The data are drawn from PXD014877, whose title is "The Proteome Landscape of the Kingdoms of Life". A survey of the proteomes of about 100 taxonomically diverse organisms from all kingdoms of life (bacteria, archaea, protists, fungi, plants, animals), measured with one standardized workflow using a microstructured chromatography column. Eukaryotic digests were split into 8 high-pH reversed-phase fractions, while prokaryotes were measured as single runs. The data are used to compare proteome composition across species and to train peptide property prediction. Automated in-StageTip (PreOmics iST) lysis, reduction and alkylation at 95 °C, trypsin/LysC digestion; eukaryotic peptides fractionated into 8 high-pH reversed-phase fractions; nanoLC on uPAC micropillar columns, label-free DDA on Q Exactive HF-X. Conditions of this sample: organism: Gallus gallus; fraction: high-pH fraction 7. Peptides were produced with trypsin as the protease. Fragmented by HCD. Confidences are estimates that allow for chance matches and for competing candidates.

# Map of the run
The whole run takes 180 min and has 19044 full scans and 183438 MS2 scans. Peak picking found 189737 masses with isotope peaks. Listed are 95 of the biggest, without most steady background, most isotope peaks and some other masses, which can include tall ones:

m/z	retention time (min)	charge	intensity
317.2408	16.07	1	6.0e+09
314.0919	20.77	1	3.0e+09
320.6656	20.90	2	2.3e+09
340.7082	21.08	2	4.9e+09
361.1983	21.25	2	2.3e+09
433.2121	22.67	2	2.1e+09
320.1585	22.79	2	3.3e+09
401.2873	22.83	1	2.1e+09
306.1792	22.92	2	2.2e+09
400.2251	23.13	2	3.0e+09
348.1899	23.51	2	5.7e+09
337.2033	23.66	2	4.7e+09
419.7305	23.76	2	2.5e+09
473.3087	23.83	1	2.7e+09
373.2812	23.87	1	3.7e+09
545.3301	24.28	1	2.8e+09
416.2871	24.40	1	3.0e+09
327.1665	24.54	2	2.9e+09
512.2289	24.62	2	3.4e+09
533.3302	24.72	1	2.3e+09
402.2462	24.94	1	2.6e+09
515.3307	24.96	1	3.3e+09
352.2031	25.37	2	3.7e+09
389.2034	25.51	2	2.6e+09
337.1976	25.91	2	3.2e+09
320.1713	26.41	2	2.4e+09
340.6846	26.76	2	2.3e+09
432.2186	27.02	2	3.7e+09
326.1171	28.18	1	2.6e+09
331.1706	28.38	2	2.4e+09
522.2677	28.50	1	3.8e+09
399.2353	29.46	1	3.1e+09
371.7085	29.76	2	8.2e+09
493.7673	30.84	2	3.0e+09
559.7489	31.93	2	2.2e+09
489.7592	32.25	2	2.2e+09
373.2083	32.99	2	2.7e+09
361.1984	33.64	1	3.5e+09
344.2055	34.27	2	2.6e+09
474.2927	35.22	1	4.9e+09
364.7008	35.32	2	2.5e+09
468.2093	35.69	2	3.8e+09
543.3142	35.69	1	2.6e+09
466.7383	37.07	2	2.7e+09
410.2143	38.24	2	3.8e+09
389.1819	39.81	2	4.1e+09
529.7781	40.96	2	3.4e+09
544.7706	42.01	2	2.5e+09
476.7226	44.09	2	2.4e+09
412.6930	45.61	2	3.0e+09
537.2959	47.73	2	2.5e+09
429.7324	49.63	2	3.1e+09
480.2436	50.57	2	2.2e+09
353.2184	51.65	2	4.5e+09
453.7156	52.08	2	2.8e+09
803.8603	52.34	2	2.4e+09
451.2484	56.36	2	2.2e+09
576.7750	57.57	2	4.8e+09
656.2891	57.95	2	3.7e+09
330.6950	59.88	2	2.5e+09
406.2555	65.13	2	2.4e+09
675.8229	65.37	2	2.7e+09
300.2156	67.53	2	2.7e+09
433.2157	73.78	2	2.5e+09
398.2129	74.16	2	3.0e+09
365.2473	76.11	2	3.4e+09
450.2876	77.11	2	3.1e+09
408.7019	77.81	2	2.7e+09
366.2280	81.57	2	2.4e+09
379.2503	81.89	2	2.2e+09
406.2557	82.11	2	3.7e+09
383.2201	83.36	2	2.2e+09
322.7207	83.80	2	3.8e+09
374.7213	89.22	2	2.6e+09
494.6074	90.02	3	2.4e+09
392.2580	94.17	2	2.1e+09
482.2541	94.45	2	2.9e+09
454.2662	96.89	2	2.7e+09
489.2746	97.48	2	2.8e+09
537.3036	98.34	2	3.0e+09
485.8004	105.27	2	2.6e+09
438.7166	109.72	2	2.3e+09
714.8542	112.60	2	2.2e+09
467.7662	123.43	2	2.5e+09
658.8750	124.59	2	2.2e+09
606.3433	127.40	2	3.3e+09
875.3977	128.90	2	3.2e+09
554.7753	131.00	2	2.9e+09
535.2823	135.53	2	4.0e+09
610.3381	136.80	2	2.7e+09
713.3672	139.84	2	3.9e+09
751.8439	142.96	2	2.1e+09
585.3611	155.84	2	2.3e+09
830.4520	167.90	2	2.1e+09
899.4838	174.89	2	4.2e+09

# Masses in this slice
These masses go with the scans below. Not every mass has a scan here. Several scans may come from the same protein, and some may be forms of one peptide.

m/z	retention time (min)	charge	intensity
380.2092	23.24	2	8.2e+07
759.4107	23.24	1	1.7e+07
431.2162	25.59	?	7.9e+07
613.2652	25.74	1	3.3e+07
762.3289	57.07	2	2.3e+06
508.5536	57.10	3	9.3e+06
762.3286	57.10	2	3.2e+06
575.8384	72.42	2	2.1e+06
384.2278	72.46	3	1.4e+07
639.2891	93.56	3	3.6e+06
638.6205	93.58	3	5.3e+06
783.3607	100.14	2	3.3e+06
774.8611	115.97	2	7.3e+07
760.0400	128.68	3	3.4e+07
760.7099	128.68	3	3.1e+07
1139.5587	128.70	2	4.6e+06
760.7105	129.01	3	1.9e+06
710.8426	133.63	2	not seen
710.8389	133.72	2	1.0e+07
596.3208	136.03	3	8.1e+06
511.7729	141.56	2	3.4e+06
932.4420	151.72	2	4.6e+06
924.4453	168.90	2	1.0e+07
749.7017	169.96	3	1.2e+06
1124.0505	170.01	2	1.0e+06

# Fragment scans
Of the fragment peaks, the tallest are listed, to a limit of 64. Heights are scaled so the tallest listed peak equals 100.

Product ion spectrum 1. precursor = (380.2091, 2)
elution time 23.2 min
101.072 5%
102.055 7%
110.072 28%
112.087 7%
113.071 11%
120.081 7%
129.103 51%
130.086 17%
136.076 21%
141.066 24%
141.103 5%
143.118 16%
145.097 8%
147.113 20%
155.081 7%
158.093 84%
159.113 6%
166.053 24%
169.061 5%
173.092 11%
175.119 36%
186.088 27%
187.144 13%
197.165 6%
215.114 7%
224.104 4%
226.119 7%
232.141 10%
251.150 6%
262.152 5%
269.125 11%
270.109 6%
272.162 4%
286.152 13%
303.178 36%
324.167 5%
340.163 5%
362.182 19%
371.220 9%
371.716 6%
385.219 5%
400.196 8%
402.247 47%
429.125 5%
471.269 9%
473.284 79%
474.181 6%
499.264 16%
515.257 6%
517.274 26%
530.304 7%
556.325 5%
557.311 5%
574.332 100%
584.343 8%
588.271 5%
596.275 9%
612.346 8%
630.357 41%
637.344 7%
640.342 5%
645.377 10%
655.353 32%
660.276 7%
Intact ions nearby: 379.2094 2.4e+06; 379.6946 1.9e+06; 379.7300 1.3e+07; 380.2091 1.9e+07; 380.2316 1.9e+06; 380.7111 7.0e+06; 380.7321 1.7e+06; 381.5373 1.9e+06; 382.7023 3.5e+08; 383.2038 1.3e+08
Fragment matches: imm R-NH3 at 112.087, int AT-CO at 145.097, int AT-H2O at 155.081, a2 at 158.093, b2-NH3 at 169.061, int AT at 173.092, y1 at 175.119, b2 at 186.088, y2-NH3 at 215.114, y2 at 232.141, b3-H2O at 269.125, b3-NH3 at 270.109, int TAV at 272.162, y3-NH3 at 286.152, y3 at 303.178, b4-H2O at 340.163, y4-NH3 at 385.219, y4 at 402.247, y5 at 473.284, y6-H2O at 556.325, y6-NH3 at 557.311, y6 at 574.332
Peptide candidates:
1) NATAVAGR - 0.99

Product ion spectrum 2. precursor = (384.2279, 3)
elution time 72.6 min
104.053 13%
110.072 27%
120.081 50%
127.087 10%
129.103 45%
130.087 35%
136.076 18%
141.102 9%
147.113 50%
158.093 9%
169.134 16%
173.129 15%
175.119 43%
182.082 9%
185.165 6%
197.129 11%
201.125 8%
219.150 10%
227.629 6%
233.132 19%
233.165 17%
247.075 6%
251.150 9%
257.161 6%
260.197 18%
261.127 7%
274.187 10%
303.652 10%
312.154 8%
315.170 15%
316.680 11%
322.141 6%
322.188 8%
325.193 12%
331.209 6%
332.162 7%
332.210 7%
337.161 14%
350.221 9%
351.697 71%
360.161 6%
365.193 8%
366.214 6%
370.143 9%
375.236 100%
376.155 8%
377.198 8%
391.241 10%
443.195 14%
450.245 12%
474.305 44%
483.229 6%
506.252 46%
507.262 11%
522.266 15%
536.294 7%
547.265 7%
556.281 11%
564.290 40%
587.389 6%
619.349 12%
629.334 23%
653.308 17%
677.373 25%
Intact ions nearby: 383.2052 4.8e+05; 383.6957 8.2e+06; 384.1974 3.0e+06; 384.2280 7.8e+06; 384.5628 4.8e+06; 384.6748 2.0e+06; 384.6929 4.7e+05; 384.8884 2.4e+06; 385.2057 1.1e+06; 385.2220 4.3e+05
Fragment matches: imm H at 110.072, y1-NH3 at 158.093, y1 at 175.119, y2-NH3 at 257.161, y2 at 274.187, b3 at 337.161, int HLN at 365.193, y3 at 375.236, b4 at 450.245, y4 at 474.305, a5 at 536.294, b5-NH3 at 547.265, b5 at 564.290, y5 at 587.389, b6 at 677.373
Peptide candidates:
1) AQHLNIVTVR - 0.99

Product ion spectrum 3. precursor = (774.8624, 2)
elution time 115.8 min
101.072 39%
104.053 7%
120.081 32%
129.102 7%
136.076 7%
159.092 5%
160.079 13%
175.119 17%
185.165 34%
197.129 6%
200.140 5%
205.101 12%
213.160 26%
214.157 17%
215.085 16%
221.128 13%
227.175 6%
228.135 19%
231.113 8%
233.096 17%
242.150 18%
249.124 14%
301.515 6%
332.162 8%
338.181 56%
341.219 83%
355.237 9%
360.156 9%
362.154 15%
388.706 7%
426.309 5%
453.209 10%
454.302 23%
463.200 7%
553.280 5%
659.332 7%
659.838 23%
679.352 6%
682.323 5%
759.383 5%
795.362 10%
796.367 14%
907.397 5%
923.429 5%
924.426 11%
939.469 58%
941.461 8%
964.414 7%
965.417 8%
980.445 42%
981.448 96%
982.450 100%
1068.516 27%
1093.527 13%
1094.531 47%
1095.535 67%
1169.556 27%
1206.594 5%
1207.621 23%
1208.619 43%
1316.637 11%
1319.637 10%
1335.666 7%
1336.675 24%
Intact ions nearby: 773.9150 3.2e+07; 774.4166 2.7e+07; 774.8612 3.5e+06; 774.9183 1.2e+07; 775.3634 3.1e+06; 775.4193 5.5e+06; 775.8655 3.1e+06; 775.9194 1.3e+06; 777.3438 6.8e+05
Fragment matches: imm M at 104.053, imm F at 120.081, imm Y at 136.076, y1 at 175.119, a2 at 205.101, b2-H2O at 215.085, b2 at 233.096, b3-H2O at 362.154, y6 2+ at 388.706, b4-H2O at 463.200, y5 at 679.352, y6-NH3 at 759.383, y7 at 939.469, y8 at 1068.516, y9 at 1169.556, y10 at 1316.637
Peptide candidates:
1) MTFTEYPYNNLR - 0.99
Likely co-fragmented peptide: IVQLLGQNEVDYR (2+, m/z 773.92): b2 at 213.160, y2 at 338.181, b3 at 341.219, y3 at 453.209, b4 at 454.302, y6 at 795.362, y7 at 923.429, y8 at 980.445, y9 at 1093.527

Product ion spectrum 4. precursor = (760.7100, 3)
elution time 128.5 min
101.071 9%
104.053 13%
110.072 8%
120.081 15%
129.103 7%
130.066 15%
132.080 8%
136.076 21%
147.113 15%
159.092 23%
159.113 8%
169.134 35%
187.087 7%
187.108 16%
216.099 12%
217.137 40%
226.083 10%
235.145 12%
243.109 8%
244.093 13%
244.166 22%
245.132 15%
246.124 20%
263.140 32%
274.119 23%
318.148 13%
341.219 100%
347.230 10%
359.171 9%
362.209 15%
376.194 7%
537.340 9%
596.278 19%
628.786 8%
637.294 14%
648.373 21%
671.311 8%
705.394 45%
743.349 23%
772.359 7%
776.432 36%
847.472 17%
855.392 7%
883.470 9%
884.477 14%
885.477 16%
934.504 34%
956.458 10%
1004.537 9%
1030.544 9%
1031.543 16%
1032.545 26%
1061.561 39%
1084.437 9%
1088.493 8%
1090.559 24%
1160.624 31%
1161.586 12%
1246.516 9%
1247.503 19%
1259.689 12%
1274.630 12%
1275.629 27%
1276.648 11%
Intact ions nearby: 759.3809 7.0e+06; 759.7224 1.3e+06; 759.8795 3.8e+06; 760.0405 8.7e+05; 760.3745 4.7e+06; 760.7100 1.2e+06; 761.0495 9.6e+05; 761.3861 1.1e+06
Fragment matches: imm Q at 101.071, imm H at 110.072, imm F at 120.081, y1-H2O at 129.103, y1 at 147.113, int GAS at 216.099, y3 at 347.230, int GPGF at 359.171, b12-NH3 2+ at 628.786, b12 2+ at 637.294, y6 at 648.373, b6 at 671.311, y7 at 705.394, b7 at 772.359, y8 at 776.432, y9 at 847.472, b8-H2O at 855.392, y10 at 934.504, b9-H2O at 956.458, b10 at 1088.493
Peptide candidates:
1) DTGFHLTTTNQGASAAGPGFSLK isolated at M+2 - 0.99

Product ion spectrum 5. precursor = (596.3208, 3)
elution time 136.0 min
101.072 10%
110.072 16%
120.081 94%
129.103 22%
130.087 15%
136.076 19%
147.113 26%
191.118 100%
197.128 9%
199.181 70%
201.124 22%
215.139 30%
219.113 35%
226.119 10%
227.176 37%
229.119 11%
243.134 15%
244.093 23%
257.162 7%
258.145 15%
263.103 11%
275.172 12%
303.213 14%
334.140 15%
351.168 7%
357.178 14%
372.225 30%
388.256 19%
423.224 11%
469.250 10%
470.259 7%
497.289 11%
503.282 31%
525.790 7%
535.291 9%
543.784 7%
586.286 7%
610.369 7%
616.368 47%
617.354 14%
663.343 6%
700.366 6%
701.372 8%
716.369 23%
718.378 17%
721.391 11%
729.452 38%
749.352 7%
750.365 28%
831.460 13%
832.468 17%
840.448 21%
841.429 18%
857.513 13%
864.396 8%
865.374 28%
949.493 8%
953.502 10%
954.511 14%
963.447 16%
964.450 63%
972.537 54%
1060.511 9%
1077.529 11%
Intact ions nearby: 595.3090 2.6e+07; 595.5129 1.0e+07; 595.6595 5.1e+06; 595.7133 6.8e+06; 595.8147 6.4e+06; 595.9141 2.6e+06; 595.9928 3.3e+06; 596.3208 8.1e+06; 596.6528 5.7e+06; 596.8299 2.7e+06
Fragment matches: imm Q at 101.072, imm H at 110.072, imm F at 120.081, y1-H2O at 129.103, y1-NH3 at 130.087, imm Y at 136.076, y1 at 147.113, a2 at 215.139, b2 at 243.134, y2-H2O at 257.162, y2-NH3 at 258.145, y2 at 275.172, y3 at 372.225, y4 at 535.291, y9 2+ at 543.784, y12 2+ at 716.369, y6 at 721.391, y8 at 949.493
Peptide candidates:
1) ELLPTFHEVSVYPQK - 0.90
Likely co-fragmented peptide: AFDQLLDLQK (2+, m/z 595.82): b2 at 219.113, b3 at 334.140, y3 at 388.256, y4 at 503.282, y5 at 616.368, y6 at 729.452, y7 at 857.513, y8 at 972.537

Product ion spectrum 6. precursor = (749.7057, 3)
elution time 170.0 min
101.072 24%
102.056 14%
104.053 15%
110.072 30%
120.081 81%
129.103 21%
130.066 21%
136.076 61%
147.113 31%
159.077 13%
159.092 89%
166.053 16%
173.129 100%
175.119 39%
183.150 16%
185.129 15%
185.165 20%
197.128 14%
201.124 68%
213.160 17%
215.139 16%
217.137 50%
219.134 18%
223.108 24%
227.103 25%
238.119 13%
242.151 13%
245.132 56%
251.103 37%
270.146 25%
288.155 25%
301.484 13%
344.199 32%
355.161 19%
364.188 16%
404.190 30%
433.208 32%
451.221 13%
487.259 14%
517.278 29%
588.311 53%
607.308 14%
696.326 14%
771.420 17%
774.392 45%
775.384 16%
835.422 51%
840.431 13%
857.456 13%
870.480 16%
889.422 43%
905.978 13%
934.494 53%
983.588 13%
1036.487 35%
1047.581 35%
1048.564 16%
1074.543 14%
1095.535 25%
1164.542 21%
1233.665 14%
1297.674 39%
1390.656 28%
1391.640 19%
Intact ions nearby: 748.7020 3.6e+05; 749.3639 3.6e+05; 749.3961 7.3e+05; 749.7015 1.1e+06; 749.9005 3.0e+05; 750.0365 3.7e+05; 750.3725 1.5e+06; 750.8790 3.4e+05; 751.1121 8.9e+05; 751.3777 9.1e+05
Fragment matches: imm Q at 101.072, imm E at 102.056, imm M at 104.053, imm F at 120.081, imm W at 159.092, y1 at 175.119, a2 at 217.137, b2 at 245.132, b3 at 344.199, int QPE at 355.161, y3 at 404.190, y4 at 517.278, y5 at 588.311, y6 at 774.392, b8-NH3 at 840.431, b8 at 857.456, y7 at 889.422, y8 at 1036.487, y9 at 1164.542
Peptide candidates:
1) MLVLASNQPEQFDWAINDR - 0.90

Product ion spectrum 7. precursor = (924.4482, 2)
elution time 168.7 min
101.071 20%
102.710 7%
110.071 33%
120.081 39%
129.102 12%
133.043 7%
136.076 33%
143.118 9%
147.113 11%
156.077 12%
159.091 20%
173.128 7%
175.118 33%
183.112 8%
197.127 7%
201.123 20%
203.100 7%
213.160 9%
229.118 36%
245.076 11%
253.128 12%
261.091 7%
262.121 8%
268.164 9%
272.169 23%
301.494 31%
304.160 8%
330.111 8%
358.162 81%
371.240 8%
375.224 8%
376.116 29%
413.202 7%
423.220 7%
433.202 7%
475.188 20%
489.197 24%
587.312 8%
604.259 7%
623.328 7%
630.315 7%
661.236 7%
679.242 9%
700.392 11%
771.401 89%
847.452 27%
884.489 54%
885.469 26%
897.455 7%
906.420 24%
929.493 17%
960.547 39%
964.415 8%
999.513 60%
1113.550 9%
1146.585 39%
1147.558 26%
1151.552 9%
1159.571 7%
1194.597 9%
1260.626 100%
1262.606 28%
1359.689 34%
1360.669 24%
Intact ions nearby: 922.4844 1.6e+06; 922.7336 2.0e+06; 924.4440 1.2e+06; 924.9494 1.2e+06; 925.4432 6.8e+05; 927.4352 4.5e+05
Fragment matches: imm Q at 101.071, imm F at 120.081, y1 at 175.118, a2 at 201.123, b2 at 229.118, int DE at 245.076, int EM at 261.091, int NF at 262.121, y2 at 304.160, b3 at 358.162, int DEM at 376.116, y3 at 433.202, int DEMV at 475.188, b4 at 489.197, y6 at 771.401, y7 at 884.489, b8 at 964.415, y8 at 999.513, y9 at 1146.585, y10 at 1260.626, y11 at 1359.689
Peptide candidates:
1) IDEMVNFDLPQLEER - 0.99

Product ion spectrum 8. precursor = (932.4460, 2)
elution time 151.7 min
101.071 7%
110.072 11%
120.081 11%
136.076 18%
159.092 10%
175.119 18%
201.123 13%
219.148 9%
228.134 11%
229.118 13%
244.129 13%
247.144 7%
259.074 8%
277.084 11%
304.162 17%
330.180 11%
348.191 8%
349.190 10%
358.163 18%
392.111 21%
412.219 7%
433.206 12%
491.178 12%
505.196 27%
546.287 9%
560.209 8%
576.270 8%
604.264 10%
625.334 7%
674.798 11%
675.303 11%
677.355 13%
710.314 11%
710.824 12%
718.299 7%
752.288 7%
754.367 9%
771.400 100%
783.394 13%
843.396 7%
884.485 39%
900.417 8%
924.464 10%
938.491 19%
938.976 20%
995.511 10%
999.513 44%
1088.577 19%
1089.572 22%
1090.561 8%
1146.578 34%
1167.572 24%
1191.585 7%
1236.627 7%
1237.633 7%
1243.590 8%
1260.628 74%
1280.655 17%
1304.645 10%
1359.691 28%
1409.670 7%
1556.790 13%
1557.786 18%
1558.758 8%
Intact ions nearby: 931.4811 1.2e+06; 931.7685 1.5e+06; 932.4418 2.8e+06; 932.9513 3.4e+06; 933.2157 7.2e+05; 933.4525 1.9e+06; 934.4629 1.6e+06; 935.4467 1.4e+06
Compared with scan 7, the neutral mass is about 16.00 Da heavier. The peaks in common include scan 7's y2, y3, y6, y7, y8, y9, y10 and y11. Moved by the same mass: scan 7's b4 to 505.196.
Fragment matches: imm Q at 101.071, imm F at 120.081, y1 at 175.119, a2 at 201.123, b2 at 229.118, int EM[+15.9949]-H2O at 259.074, int EM[+15.9949] at 277.084, y2 at 304.162, b3 at 358.163, int DEM[+15.9949] at 392.111, y3 at 433.206, int DEM[+15.9949]V at 491.178, b4 at 505.196, y4 at 546.287, a5 at 576.270, b5 at 604.264, b6 at 718.299, y6-NH3 at 754.367, y6 at 771.400, y7 at 884.485, y8 at 999.513, y9 at 1146.578, y10-NH3 at 1243.590, y10 at 1260.628, y11 at 1359.691
Peptide candidates:
1) IDEM[+15.9949]VNFDLPQLEER - 0.99

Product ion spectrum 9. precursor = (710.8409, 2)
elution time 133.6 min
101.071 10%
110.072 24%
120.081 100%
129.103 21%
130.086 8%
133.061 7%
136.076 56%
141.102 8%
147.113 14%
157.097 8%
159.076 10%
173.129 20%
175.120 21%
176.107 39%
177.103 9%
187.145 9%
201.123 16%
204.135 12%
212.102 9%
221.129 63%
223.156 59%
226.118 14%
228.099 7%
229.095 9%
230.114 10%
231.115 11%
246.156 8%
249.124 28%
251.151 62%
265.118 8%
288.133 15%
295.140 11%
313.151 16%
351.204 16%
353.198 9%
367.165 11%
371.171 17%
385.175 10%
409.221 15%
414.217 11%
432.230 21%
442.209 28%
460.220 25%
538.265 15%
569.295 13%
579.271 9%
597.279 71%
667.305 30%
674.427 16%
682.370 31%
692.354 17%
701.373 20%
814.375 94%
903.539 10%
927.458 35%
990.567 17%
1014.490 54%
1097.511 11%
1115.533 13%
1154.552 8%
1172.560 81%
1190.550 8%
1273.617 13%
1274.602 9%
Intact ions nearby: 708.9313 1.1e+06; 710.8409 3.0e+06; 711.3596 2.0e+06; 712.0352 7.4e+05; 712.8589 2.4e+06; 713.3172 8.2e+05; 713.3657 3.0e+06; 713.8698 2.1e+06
Fragment matches: imm F at 120.081, imm Y at 136.076, int TG at 159.076, int SI-CO at 173.129, y1 at 175.120, int SI at 201.123, a2 at 221.129, b2-H2O at 231.115, y2 at 246.156, b2 at 249.124, b3-H2O at 288.133, y3 at 409.221, y4 at 538.265, y5 at 667.305, y6 at 814.375, y7 at 927.458, y8 at 1014.490, y9 at 1115.533, y10-H2O at 1154.552, y10 at 1172.560, y11 at 1273.617
Peptide candidates:
1) FTGTSIFEEYAR - 0.99

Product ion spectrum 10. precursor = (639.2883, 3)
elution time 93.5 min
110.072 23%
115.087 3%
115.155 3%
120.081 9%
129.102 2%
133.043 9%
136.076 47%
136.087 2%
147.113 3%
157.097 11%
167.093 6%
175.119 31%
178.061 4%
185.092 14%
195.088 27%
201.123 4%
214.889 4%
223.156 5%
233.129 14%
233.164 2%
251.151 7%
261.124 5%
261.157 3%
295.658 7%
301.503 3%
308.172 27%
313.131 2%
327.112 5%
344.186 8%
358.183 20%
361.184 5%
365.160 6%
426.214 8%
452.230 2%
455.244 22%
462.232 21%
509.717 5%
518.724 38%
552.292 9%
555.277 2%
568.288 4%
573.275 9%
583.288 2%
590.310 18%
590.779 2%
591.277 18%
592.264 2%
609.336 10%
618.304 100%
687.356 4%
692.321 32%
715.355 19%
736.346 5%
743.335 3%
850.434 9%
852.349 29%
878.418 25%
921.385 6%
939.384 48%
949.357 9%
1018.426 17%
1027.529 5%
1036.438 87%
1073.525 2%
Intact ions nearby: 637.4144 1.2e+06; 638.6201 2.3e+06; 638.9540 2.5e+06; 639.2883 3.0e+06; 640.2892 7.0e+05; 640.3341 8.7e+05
Fragment matches: imm H at 110.072, imm F at 120.081, imm C(cam) at 133.043, imm Y at 136.076, int PS-CO at 157.097, a2 at 167.093, y1 at 175.119, int PS at 185.092, b2 at 195.088, int HL-CO at 223.156, int YP-CO at 233.129, int HL at 251.151, int YP at 261.124, b3 at 308.172, b6 2+ at 358.183, y3 at 361.184, b4 at 455.244, y4 at 462.232, y9-H2O 2+ at 509.717, y9 2+ at 518.724, a5 at 590.310, y5 at 591.277, b5 at 618.304, y6 at 692.321, b6 at 715.355, y7 at 852.349, b7 at 878.418, y8 at 939.384, y9-H2O at 1018.426, y9 at 1036.438
Peptide candidates:
1) GHLFYPYPSC[+57.0215]TETADR isolated at M+2 - 0.99

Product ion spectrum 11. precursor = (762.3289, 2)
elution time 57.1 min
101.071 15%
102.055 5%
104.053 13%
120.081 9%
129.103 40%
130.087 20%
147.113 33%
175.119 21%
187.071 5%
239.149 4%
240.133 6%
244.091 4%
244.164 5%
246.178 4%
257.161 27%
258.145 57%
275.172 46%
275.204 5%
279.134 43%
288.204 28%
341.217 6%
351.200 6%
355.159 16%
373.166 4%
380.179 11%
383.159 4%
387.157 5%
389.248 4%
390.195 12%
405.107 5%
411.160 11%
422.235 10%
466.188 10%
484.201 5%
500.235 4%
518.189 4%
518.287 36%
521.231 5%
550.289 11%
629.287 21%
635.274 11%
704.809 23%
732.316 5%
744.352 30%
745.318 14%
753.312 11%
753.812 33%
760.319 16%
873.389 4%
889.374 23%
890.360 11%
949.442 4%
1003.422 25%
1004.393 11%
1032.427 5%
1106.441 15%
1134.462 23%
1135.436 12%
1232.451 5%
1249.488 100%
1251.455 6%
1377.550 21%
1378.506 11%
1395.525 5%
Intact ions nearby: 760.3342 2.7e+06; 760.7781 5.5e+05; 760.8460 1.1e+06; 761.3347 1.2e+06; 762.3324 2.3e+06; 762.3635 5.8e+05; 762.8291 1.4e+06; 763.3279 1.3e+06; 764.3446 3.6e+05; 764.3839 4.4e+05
Fragment matches: imm Q at 101.071, imm E at 102.055, imm M at 104.053, y1-H2O at 129.103, y1-NH3 at 130.087, y1 at 147.113, int EN at 244.091, y2-H2O at 257.161, y2-NH3 at 258.145, y2 at 275.172, y3-NH3 at 373.166, b3 at 387.157, y3 at 390.195, y4 at 521.231, b5 at 629.287, y5 at 635.274, y11 2+ at 704.809, p-H2O 2+ at 753.312, p-NH3 2+ at 753.812, b6 at 760.319, b7 at 889.374, b8 at 1003.422, b9 at 1134.462, b10-NH3 at 1232.451, b10 at 1249.488, b11 at 1377.550
Peptide candidates:
1) DRDLEMENMDQK - 0.99

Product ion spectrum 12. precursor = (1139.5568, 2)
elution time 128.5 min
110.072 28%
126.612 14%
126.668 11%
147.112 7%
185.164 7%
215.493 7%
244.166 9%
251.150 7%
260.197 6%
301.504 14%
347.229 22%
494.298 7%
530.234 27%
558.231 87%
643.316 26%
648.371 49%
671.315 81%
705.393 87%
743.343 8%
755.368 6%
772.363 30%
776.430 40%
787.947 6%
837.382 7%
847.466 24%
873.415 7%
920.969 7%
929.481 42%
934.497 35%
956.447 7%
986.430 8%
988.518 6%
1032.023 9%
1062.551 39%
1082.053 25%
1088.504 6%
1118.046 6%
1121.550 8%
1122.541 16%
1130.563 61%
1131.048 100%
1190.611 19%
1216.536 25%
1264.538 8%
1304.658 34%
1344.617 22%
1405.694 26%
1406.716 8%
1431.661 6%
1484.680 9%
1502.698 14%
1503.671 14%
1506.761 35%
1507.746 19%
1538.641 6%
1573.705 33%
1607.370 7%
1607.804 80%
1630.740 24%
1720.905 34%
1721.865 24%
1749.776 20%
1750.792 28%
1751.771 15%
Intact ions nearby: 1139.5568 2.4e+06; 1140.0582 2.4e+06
Fragment matches: imm H at 110.072, y1 at 147.112, int HL at 251.150, y2 at 260.197, y3 at 347.229, y4 at 494.298, a5 at 530.234, b5 at 558.231, a6 at 643.316, y6 at 648.371, b6 at 671.315, y7 at 705.393, b15-NH3 2+ at 743.343, b7 at 772.363, y8 at 776.430, y9 at 847.466, b8 at 873.415, y19-NH3 2+ at 920.969, y19 2+ at 929.481, y10 at 934.497, b9-H2O at 956.447, y11-NH3 at 988.518, y12 at 1062.551, y22 2+ at 1082.053, b10 at 1088.504, p-H2O 2+ at 1130.563, p-NH3 2+ at 1131.048, y13 at 1190.611, y14 at 1304.658, b13 at 1344.617, y15 at 1405.694, b14 at 1431.661, b15-H2O at 1484.680, b15 at 1502.698, y16 at 1506.761, b16 at 1573.705, y17 at 1607.804, b17 at 1630.740, y18 at 1720.905
Peptide candidates:
1) DTGFHLTTTNQGASAAGPGFSLK - 0.99

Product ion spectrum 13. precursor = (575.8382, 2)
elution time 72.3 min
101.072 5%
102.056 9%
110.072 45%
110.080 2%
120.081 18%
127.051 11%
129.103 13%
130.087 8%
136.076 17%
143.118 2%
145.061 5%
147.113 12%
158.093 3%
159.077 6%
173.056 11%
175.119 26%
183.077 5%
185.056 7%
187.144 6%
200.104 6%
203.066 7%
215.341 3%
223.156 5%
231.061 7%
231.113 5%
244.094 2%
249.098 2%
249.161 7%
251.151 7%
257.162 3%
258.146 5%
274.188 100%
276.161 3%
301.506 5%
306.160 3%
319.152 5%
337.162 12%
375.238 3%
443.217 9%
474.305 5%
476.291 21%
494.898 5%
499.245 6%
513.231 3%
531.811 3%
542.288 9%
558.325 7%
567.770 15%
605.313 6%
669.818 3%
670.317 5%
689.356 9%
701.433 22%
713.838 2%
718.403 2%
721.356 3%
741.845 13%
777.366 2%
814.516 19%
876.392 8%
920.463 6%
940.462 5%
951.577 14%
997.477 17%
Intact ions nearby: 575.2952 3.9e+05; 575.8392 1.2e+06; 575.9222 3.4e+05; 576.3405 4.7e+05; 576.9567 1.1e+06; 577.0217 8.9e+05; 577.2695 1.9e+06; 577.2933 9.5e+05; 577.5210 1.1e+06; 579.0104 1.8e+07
Same neutral mass as scan 2, in a different charge state and at about the same time. Shared peaks include scan 2's b3, y1, y2, y3 and y4.
Fragment matches: imm Q at 101.072, imm H at 110.072, y1-NH3 at 158.093, y1 at 175.119, b2-NH3 at 183.077, b2 at 200.104, int HL-CO at 223.156, int HL at 251.151, y2-NH3 at 257.162, y2 at 274.188, b3-H2O at 319.152, b3 at 337.162, y3 at 375.238, y4 at 474.305, y8 2+ at 476.291, y9-NH3 2+ at 531.811, y6 at 701.433, y7 at 814.516, y8 at 951.577
Peptide candidates:
1) AQHLNIVTVR - 0.99

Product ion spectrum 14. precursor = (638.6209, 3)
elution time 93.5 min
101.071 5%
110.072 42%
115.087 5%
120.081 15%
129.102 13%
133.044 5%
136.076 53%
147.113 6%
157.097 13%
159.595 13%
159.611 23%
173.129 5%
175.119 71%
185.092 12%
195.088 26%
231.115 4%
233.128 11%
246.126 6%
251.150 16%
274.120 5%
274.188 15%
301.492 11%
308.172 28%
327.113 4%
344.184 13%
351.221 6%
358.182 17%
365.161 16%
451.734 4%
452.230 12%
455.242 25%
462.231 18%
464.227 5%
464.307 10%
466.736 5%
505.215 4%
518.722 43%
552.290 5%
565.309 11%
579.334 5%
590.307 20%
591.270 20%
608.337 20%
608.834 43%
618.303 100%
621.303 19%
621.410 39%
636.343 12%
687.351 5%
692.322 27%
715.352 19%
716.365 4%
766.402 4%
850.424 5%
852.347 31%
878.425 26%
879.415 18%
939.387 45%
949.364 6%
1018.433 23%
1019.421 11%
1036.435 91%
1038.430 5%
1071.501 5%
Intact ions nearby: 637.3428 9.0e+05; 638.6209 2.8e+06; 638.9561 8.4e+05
Fragment matches: imm H at 110.072, imm F at 120.081, imm C(cam) at 133.044, imm Y at 136.076, int PS-CO at 157.097, y1 at 175.119, int PS at 185.092, b2 at 195.088, int HL at 251.150, b3 at 308.172, b6 2+ at 358.182, b4 at 455.242, y4 at 462.231, y9 2+ at 518.722, a5 at 590.307, y5 at 591.270, b5 at 618.303, y6 at 692.322, b6 at 715.352, a7 at 850.424, y7 at 852.347, b7 at 878.425, y8 at 939.387, y9-H2O at 1018.433, y9-NH3 at 1019.421, y9 at 1036.435
Peptide candidates:
1) GHLFYPYPSC[+57.0215]TETADR - 0.99

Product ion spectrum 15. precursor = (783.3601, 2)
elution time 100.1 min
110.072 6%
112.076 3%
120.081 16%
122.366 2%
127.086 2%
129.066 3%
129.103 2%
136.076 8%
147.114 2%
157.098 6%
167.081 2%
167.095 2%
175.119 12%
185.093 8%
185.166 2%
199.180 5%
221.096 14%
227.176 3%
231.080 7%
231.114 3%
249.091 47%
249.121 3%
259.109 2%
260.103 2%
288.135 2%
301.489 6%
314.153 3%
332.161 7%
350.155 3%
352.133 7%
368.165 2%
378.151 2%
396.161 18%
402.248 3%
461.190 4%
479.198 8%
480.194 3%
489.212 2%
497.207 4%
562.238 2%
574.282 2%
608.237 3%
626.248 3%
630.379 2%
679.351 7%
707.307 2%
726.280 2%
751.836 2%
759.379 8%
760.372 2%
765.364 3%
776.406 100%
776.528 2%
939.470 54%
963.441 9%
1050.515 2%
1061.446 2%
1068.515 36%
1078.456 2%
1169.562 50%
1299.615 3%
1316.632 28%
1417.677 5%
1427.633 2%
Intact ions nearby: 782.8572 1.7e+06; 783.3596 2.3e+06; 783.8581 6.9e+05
Fragment matches: imm F at 120.081, imm Y at 136.076, y1 at 175.119, b2-CH4SO at 185.093, a2 at 221.096, b2-H2O at 231.080, int TF-H2O at 231.114, b2 at 249.091, int TF at 249.121, b3-CH4SO at 332.161, a3 at 368.165, b3-H2O at 378.151, b3 at 396.161, y3 at 402.248, b4-H2O at 479.198, int PYNN at 489.212, b4 at 497.207, b5-H2O at 608.237, b5 at 626.248, y5 at 679.351, y6-NH3 at 759.379, y6 at 776.406, y7 at 939.470, y8 at 1068.515, y9 at 1169.562, y10-NH3 at 1299.615, y10 at 1316.632, y11 at 1417.677
Peptide candidates:
1) M[+15.9949]TFTEYPYNNLR isolated at M+1 - 0.99

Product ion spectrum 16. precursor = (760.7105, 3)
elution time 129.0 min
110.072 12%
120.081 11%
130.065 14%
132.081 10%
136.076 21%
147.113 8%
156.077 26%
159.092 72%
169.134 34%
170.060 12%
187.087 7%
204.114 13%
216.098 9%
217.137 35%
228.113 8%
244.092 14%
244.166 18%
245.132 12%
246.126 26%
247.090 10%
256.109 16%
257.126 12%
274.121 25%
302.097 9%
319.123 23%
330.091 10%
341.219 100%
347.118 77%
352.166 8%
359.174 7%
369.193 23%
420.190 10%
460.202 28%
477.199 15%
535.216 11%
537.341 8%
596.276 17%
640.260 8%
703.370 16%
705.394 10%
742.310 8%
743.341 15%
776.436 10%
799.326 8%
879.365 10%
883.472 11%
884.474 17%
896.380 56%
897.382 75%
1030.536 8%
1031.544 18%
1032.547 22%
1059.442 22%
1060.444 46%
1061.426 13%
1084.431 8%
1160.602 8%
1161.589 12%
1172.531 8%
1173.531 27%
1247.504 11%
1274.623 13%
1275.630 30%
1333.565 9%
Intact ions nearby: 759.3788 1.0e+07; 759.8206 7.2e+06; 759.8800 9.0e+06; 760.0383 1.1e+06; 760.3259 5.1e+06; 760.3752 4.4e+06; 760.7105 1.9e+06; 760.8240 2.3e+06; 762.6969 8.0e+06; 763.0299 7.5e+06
Fragment matches: imm H at 110.072, imm F at 120.081, y1 at 147.113, y15 2+ at 703.370, y7 at 705.394, b15-NH3 2+ at 743.341, y8 at 776.436
Peptide candidates:
1) DTGFHLTTTNQGASAAGPGFSLK isolated at M+2 - 0.50

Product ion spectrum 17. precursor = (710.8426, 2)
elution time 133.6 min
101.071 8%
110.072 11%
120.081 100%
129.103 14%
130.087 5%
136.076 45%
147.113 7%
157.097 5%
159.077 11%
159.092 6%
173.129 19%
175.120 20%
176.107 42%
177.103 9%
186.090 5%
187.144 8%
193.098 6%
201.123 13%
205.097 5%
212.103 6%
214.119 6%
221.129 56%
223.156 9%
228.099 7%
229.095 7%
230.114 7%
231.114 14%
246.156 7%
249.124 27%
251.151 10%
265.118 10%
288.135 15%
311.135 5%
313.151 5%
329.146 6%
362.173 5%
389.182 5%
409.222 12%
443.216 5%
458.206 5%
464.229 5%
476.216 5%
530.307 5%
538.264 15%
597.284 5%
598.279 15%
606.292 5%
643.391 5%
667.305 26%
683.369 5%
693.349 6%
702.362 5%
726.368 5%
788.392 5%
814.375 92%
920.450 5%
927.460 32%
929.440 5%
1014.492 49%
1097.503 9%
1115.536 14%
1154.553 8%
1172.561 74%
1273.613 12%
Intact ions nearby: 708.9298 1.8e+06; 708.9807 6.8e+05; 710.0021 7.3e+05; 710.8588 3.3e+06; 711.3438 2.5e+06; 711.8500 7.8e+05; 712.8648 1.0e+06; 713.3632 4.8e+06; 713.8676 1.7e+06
The same precursor as scan 9 and at about the same time. The peaks in common include scan 9's y4, y5, y6, y7, y8, y9, y10 and y11.
Fragment matches: imm F at 120.081, imm Y at 136.076, int TG at 159.077, int SI-CO at 173.129, y1 at 175.120, int SI at 201.123, a2 at 221.129, b2-H2O at 231.114, y2 at 246.156, b2 at 249.124, b3-H2O at 288.135, b4-H2O at 389.182, y3 at 409.222, y7 2+ at 464.229, b5-H2O at 476.216, y4 at 538.264, y5 at 667.305, y6 at 814.375, y7 at 927.460, y8 at 1014.492, y9 at 1115.536, y10-H2O at 1154.553, y10 at 1172.561, y11 at 1273.613
Peptide candidates:
1) FTGTSIFEEYAR - 0.99

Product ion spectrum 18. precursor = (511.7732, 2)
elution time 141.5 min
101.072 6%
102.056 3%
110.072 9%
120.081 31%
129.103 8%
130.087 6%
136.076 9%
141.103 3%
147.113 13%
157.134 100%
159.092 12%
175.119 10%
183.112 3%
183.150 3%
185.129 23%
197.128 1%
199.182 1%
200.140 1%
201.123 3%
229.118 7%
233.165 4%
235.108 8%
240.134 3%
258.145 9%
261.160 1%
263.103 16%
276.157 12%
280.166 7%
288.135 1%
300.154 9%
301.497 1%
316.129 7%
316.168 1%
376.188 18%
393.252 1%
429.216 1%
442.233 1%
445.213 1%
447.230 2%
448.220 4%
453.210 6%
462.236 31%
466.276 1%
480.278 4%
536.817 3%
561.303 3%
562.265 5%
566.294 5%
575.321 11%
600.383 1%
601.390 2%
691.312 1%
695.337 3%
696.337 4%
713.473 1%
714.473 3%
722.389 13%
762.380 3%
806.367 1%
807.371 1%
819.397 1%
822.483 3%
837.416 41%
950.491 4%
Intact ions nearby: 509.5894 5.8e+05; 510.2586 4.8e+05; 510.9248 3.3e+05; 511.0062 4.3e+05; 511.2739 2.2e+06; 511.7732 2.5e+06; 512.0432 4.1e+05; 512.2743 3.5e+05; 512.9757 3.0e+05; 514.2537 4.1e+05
Fragment matches: imm E at 102.056, imm F at 120.081, y1-H2O at 129.103, y1-NH3 at 130.087, y1 at 147.113, a2 at 157.134, imm W at 159.092, b2 at 185.129, int LD-CO at 201.123, int LD at 229.118, int FL-CO at 233.165, int DF-CO at 235.108, y2-H2O at 258.145, int FL at 261.160, int DF at 263.103, y2 at 276.157, int WE-CO at 288.135, b3 at 300.154, int WE at 316.129, int LDF at 376.188, b4-H2O at 429.216, y3-NH3 at 445.213, y3 at 462.236, int DFLW at 562.265, y4 at 575.321, y5 at 722.389, y6-H2O at 819.397, y6 at 837.416, y7 at 950.491
Peptide candidates:
1) ALDFLWEK isolated at M+1 - 0.95

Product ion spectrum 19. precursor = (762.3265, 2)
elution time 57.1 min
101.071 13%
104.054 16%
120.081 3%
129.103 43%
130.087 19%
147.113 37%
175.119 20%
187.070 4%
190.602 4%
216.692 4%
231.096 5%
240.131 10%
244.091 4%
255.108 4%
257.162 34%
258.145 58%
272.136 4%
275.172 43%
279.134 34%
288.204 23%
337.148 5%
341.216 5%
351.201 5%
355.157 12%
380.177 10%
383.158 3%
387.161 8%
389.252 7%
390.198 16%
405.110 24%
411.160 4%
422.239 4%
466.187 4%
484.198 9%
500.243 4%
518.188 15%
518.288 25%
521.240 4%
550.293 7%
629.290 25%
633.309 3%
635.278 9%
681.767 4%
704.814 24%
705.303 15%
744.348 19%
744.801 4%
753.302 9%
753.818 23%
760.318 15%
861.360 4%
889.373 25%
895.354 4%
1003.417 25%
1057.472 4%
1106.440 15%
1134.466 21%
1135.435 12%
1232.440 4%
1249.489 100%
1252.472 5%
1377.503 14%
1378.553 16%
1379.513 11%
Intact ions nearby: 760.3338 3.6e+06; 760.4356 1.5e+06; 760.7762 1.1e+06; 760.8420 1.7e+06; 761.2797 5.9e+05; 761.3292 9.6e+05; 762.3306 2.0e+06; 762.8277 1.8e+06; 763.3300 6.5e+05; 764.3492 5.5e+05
The same precursor as scan 11 and at about the same time. Recurring here: scan 11's b9, b10, y1, y2, y3, y4, y5 and y11 2+.
Fragment matches: imm Q at 101.071, imm M at 104.054, y1-H2O at 129.103, y1-NH3 at 130.087, y1 at 147.113, int EN at 244.091, b2-NH3 at 255.108, y2-H2O at 257.162, y2-NH3 at 258.145, b2 at 272.136, y2 at 275.172, b3 at 387.161, y3 at 390.198, b4 at 500.243, y4 at 521.240, b5 at 629.290, y5 at 635.278, y11 2+ at 704.814, p-NH3 2+ at 753.818, b7 at 889.373, y7 at 895.354, b8 at 1003.417, b9 at 1134.466, b10-NH3 at 1232.440, b10 at 1249.489
Peptide candidates:
1) DRDLEMENMDQK - 0.99

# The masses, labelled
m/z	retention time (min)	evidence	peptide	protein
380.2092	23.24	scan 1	NATAVAGR	ATAD3B
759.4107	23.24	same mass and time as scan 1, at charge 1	NATAVAGR	ATAD3B
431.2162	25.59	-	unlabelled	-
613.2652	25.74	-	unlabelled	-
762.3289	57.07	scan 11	DRDLEMENMDQK	EDEM3
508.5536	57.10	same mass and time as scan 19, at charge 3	DRDLEMENMDQK	EDEM3
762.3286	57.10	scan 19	DRDLEMENMDQK	EDEM3
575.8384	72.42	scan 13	AQHLNIVTVR	CDC2L1
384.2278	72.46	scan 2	AQHLNIVTVR	CDC2L1
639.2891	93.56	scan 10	GHLFYPYPSC[+57.0215]TETADR isolated at M+2	ST7L
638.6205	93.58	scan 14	GHLFYPYPSC[+57.0215]TETADR	ST7L
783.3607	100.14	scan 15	M[+15.9949]TFTEYPYNNLR isolated at M+1	CDC2L1
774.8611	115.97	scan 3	MTFTEYPYNNLR	CDC2L1
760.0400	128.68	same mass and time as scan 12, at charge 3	DTGFHLTTTNQGASAAGPGFSLK	CDC2L1
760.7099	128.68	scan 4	DTGFHLTTTNQGASAAGPGFSLK isolated at M+2	CDC2L1
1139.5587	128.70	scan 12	DTGFHLTTTNQGASAAGPGFSLK	CDC2L1
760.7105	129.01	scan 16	DTGFHLTTTNQGASAAGPGFSLK isolated at M+2 (only a guess)	CDC2L1, if the peptide is right
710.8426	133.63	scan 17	FTGTSIFEEYAR	EDEM3
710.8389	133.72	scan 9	FTGTSIFEEYAR	EDEM3
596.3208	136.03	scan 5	ELLPTFHEVSVYPQK	ST7L
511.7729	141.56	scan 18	ALDFLWEK isolated at M+1	EDEM3
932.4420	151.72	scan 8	IDEM[+15.9949]VNFDLPQLEER	ATAD3B
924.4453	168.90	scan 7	IDEMVNFDLPQLEER	ATAD3B
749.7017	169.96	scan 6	MLVLASNQPEQFDWAINDR	ATAD3B (or a close relative)
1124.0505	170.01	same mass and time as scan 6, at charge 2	MLVLASNQPEQFDWAINDR	ATAD3B (or a close relative)

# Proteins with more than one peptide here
- Scans 1, 6, 7 and 8: 3 peptides of ATPase family AAA domain containing 3B (ATAD3B, A0A8V0ZA27). These scans cover residues 273-280 and 455-488 of its 604 residues. 1 of the peptides could also come from a close relative.
- Scans 2, 3, 4, 12, 13 and 15: 3 peptides of cyclin-dependent kinase (CDC2L1, A0A8V0ZD40). These scans cover residues 475-484, 657-668 and 755-777 of its 778 residues. Scan 16 may belong here too.
- Scans 5, 10 and 14: 2 peptides of Suppressor of tumorigenicity 7 protein-like (ST7L, Q90YH8). These scans cover residues 472-502 of its 555 residues.
- Scans 9, 11, 17, 18 and 19: 3 peptides of alpha-1,2-Mannosidase (EDEM3, A0A1D5PEI6). These scans cover residues 243-254, 256-263 and 797-808 of its 933 residues.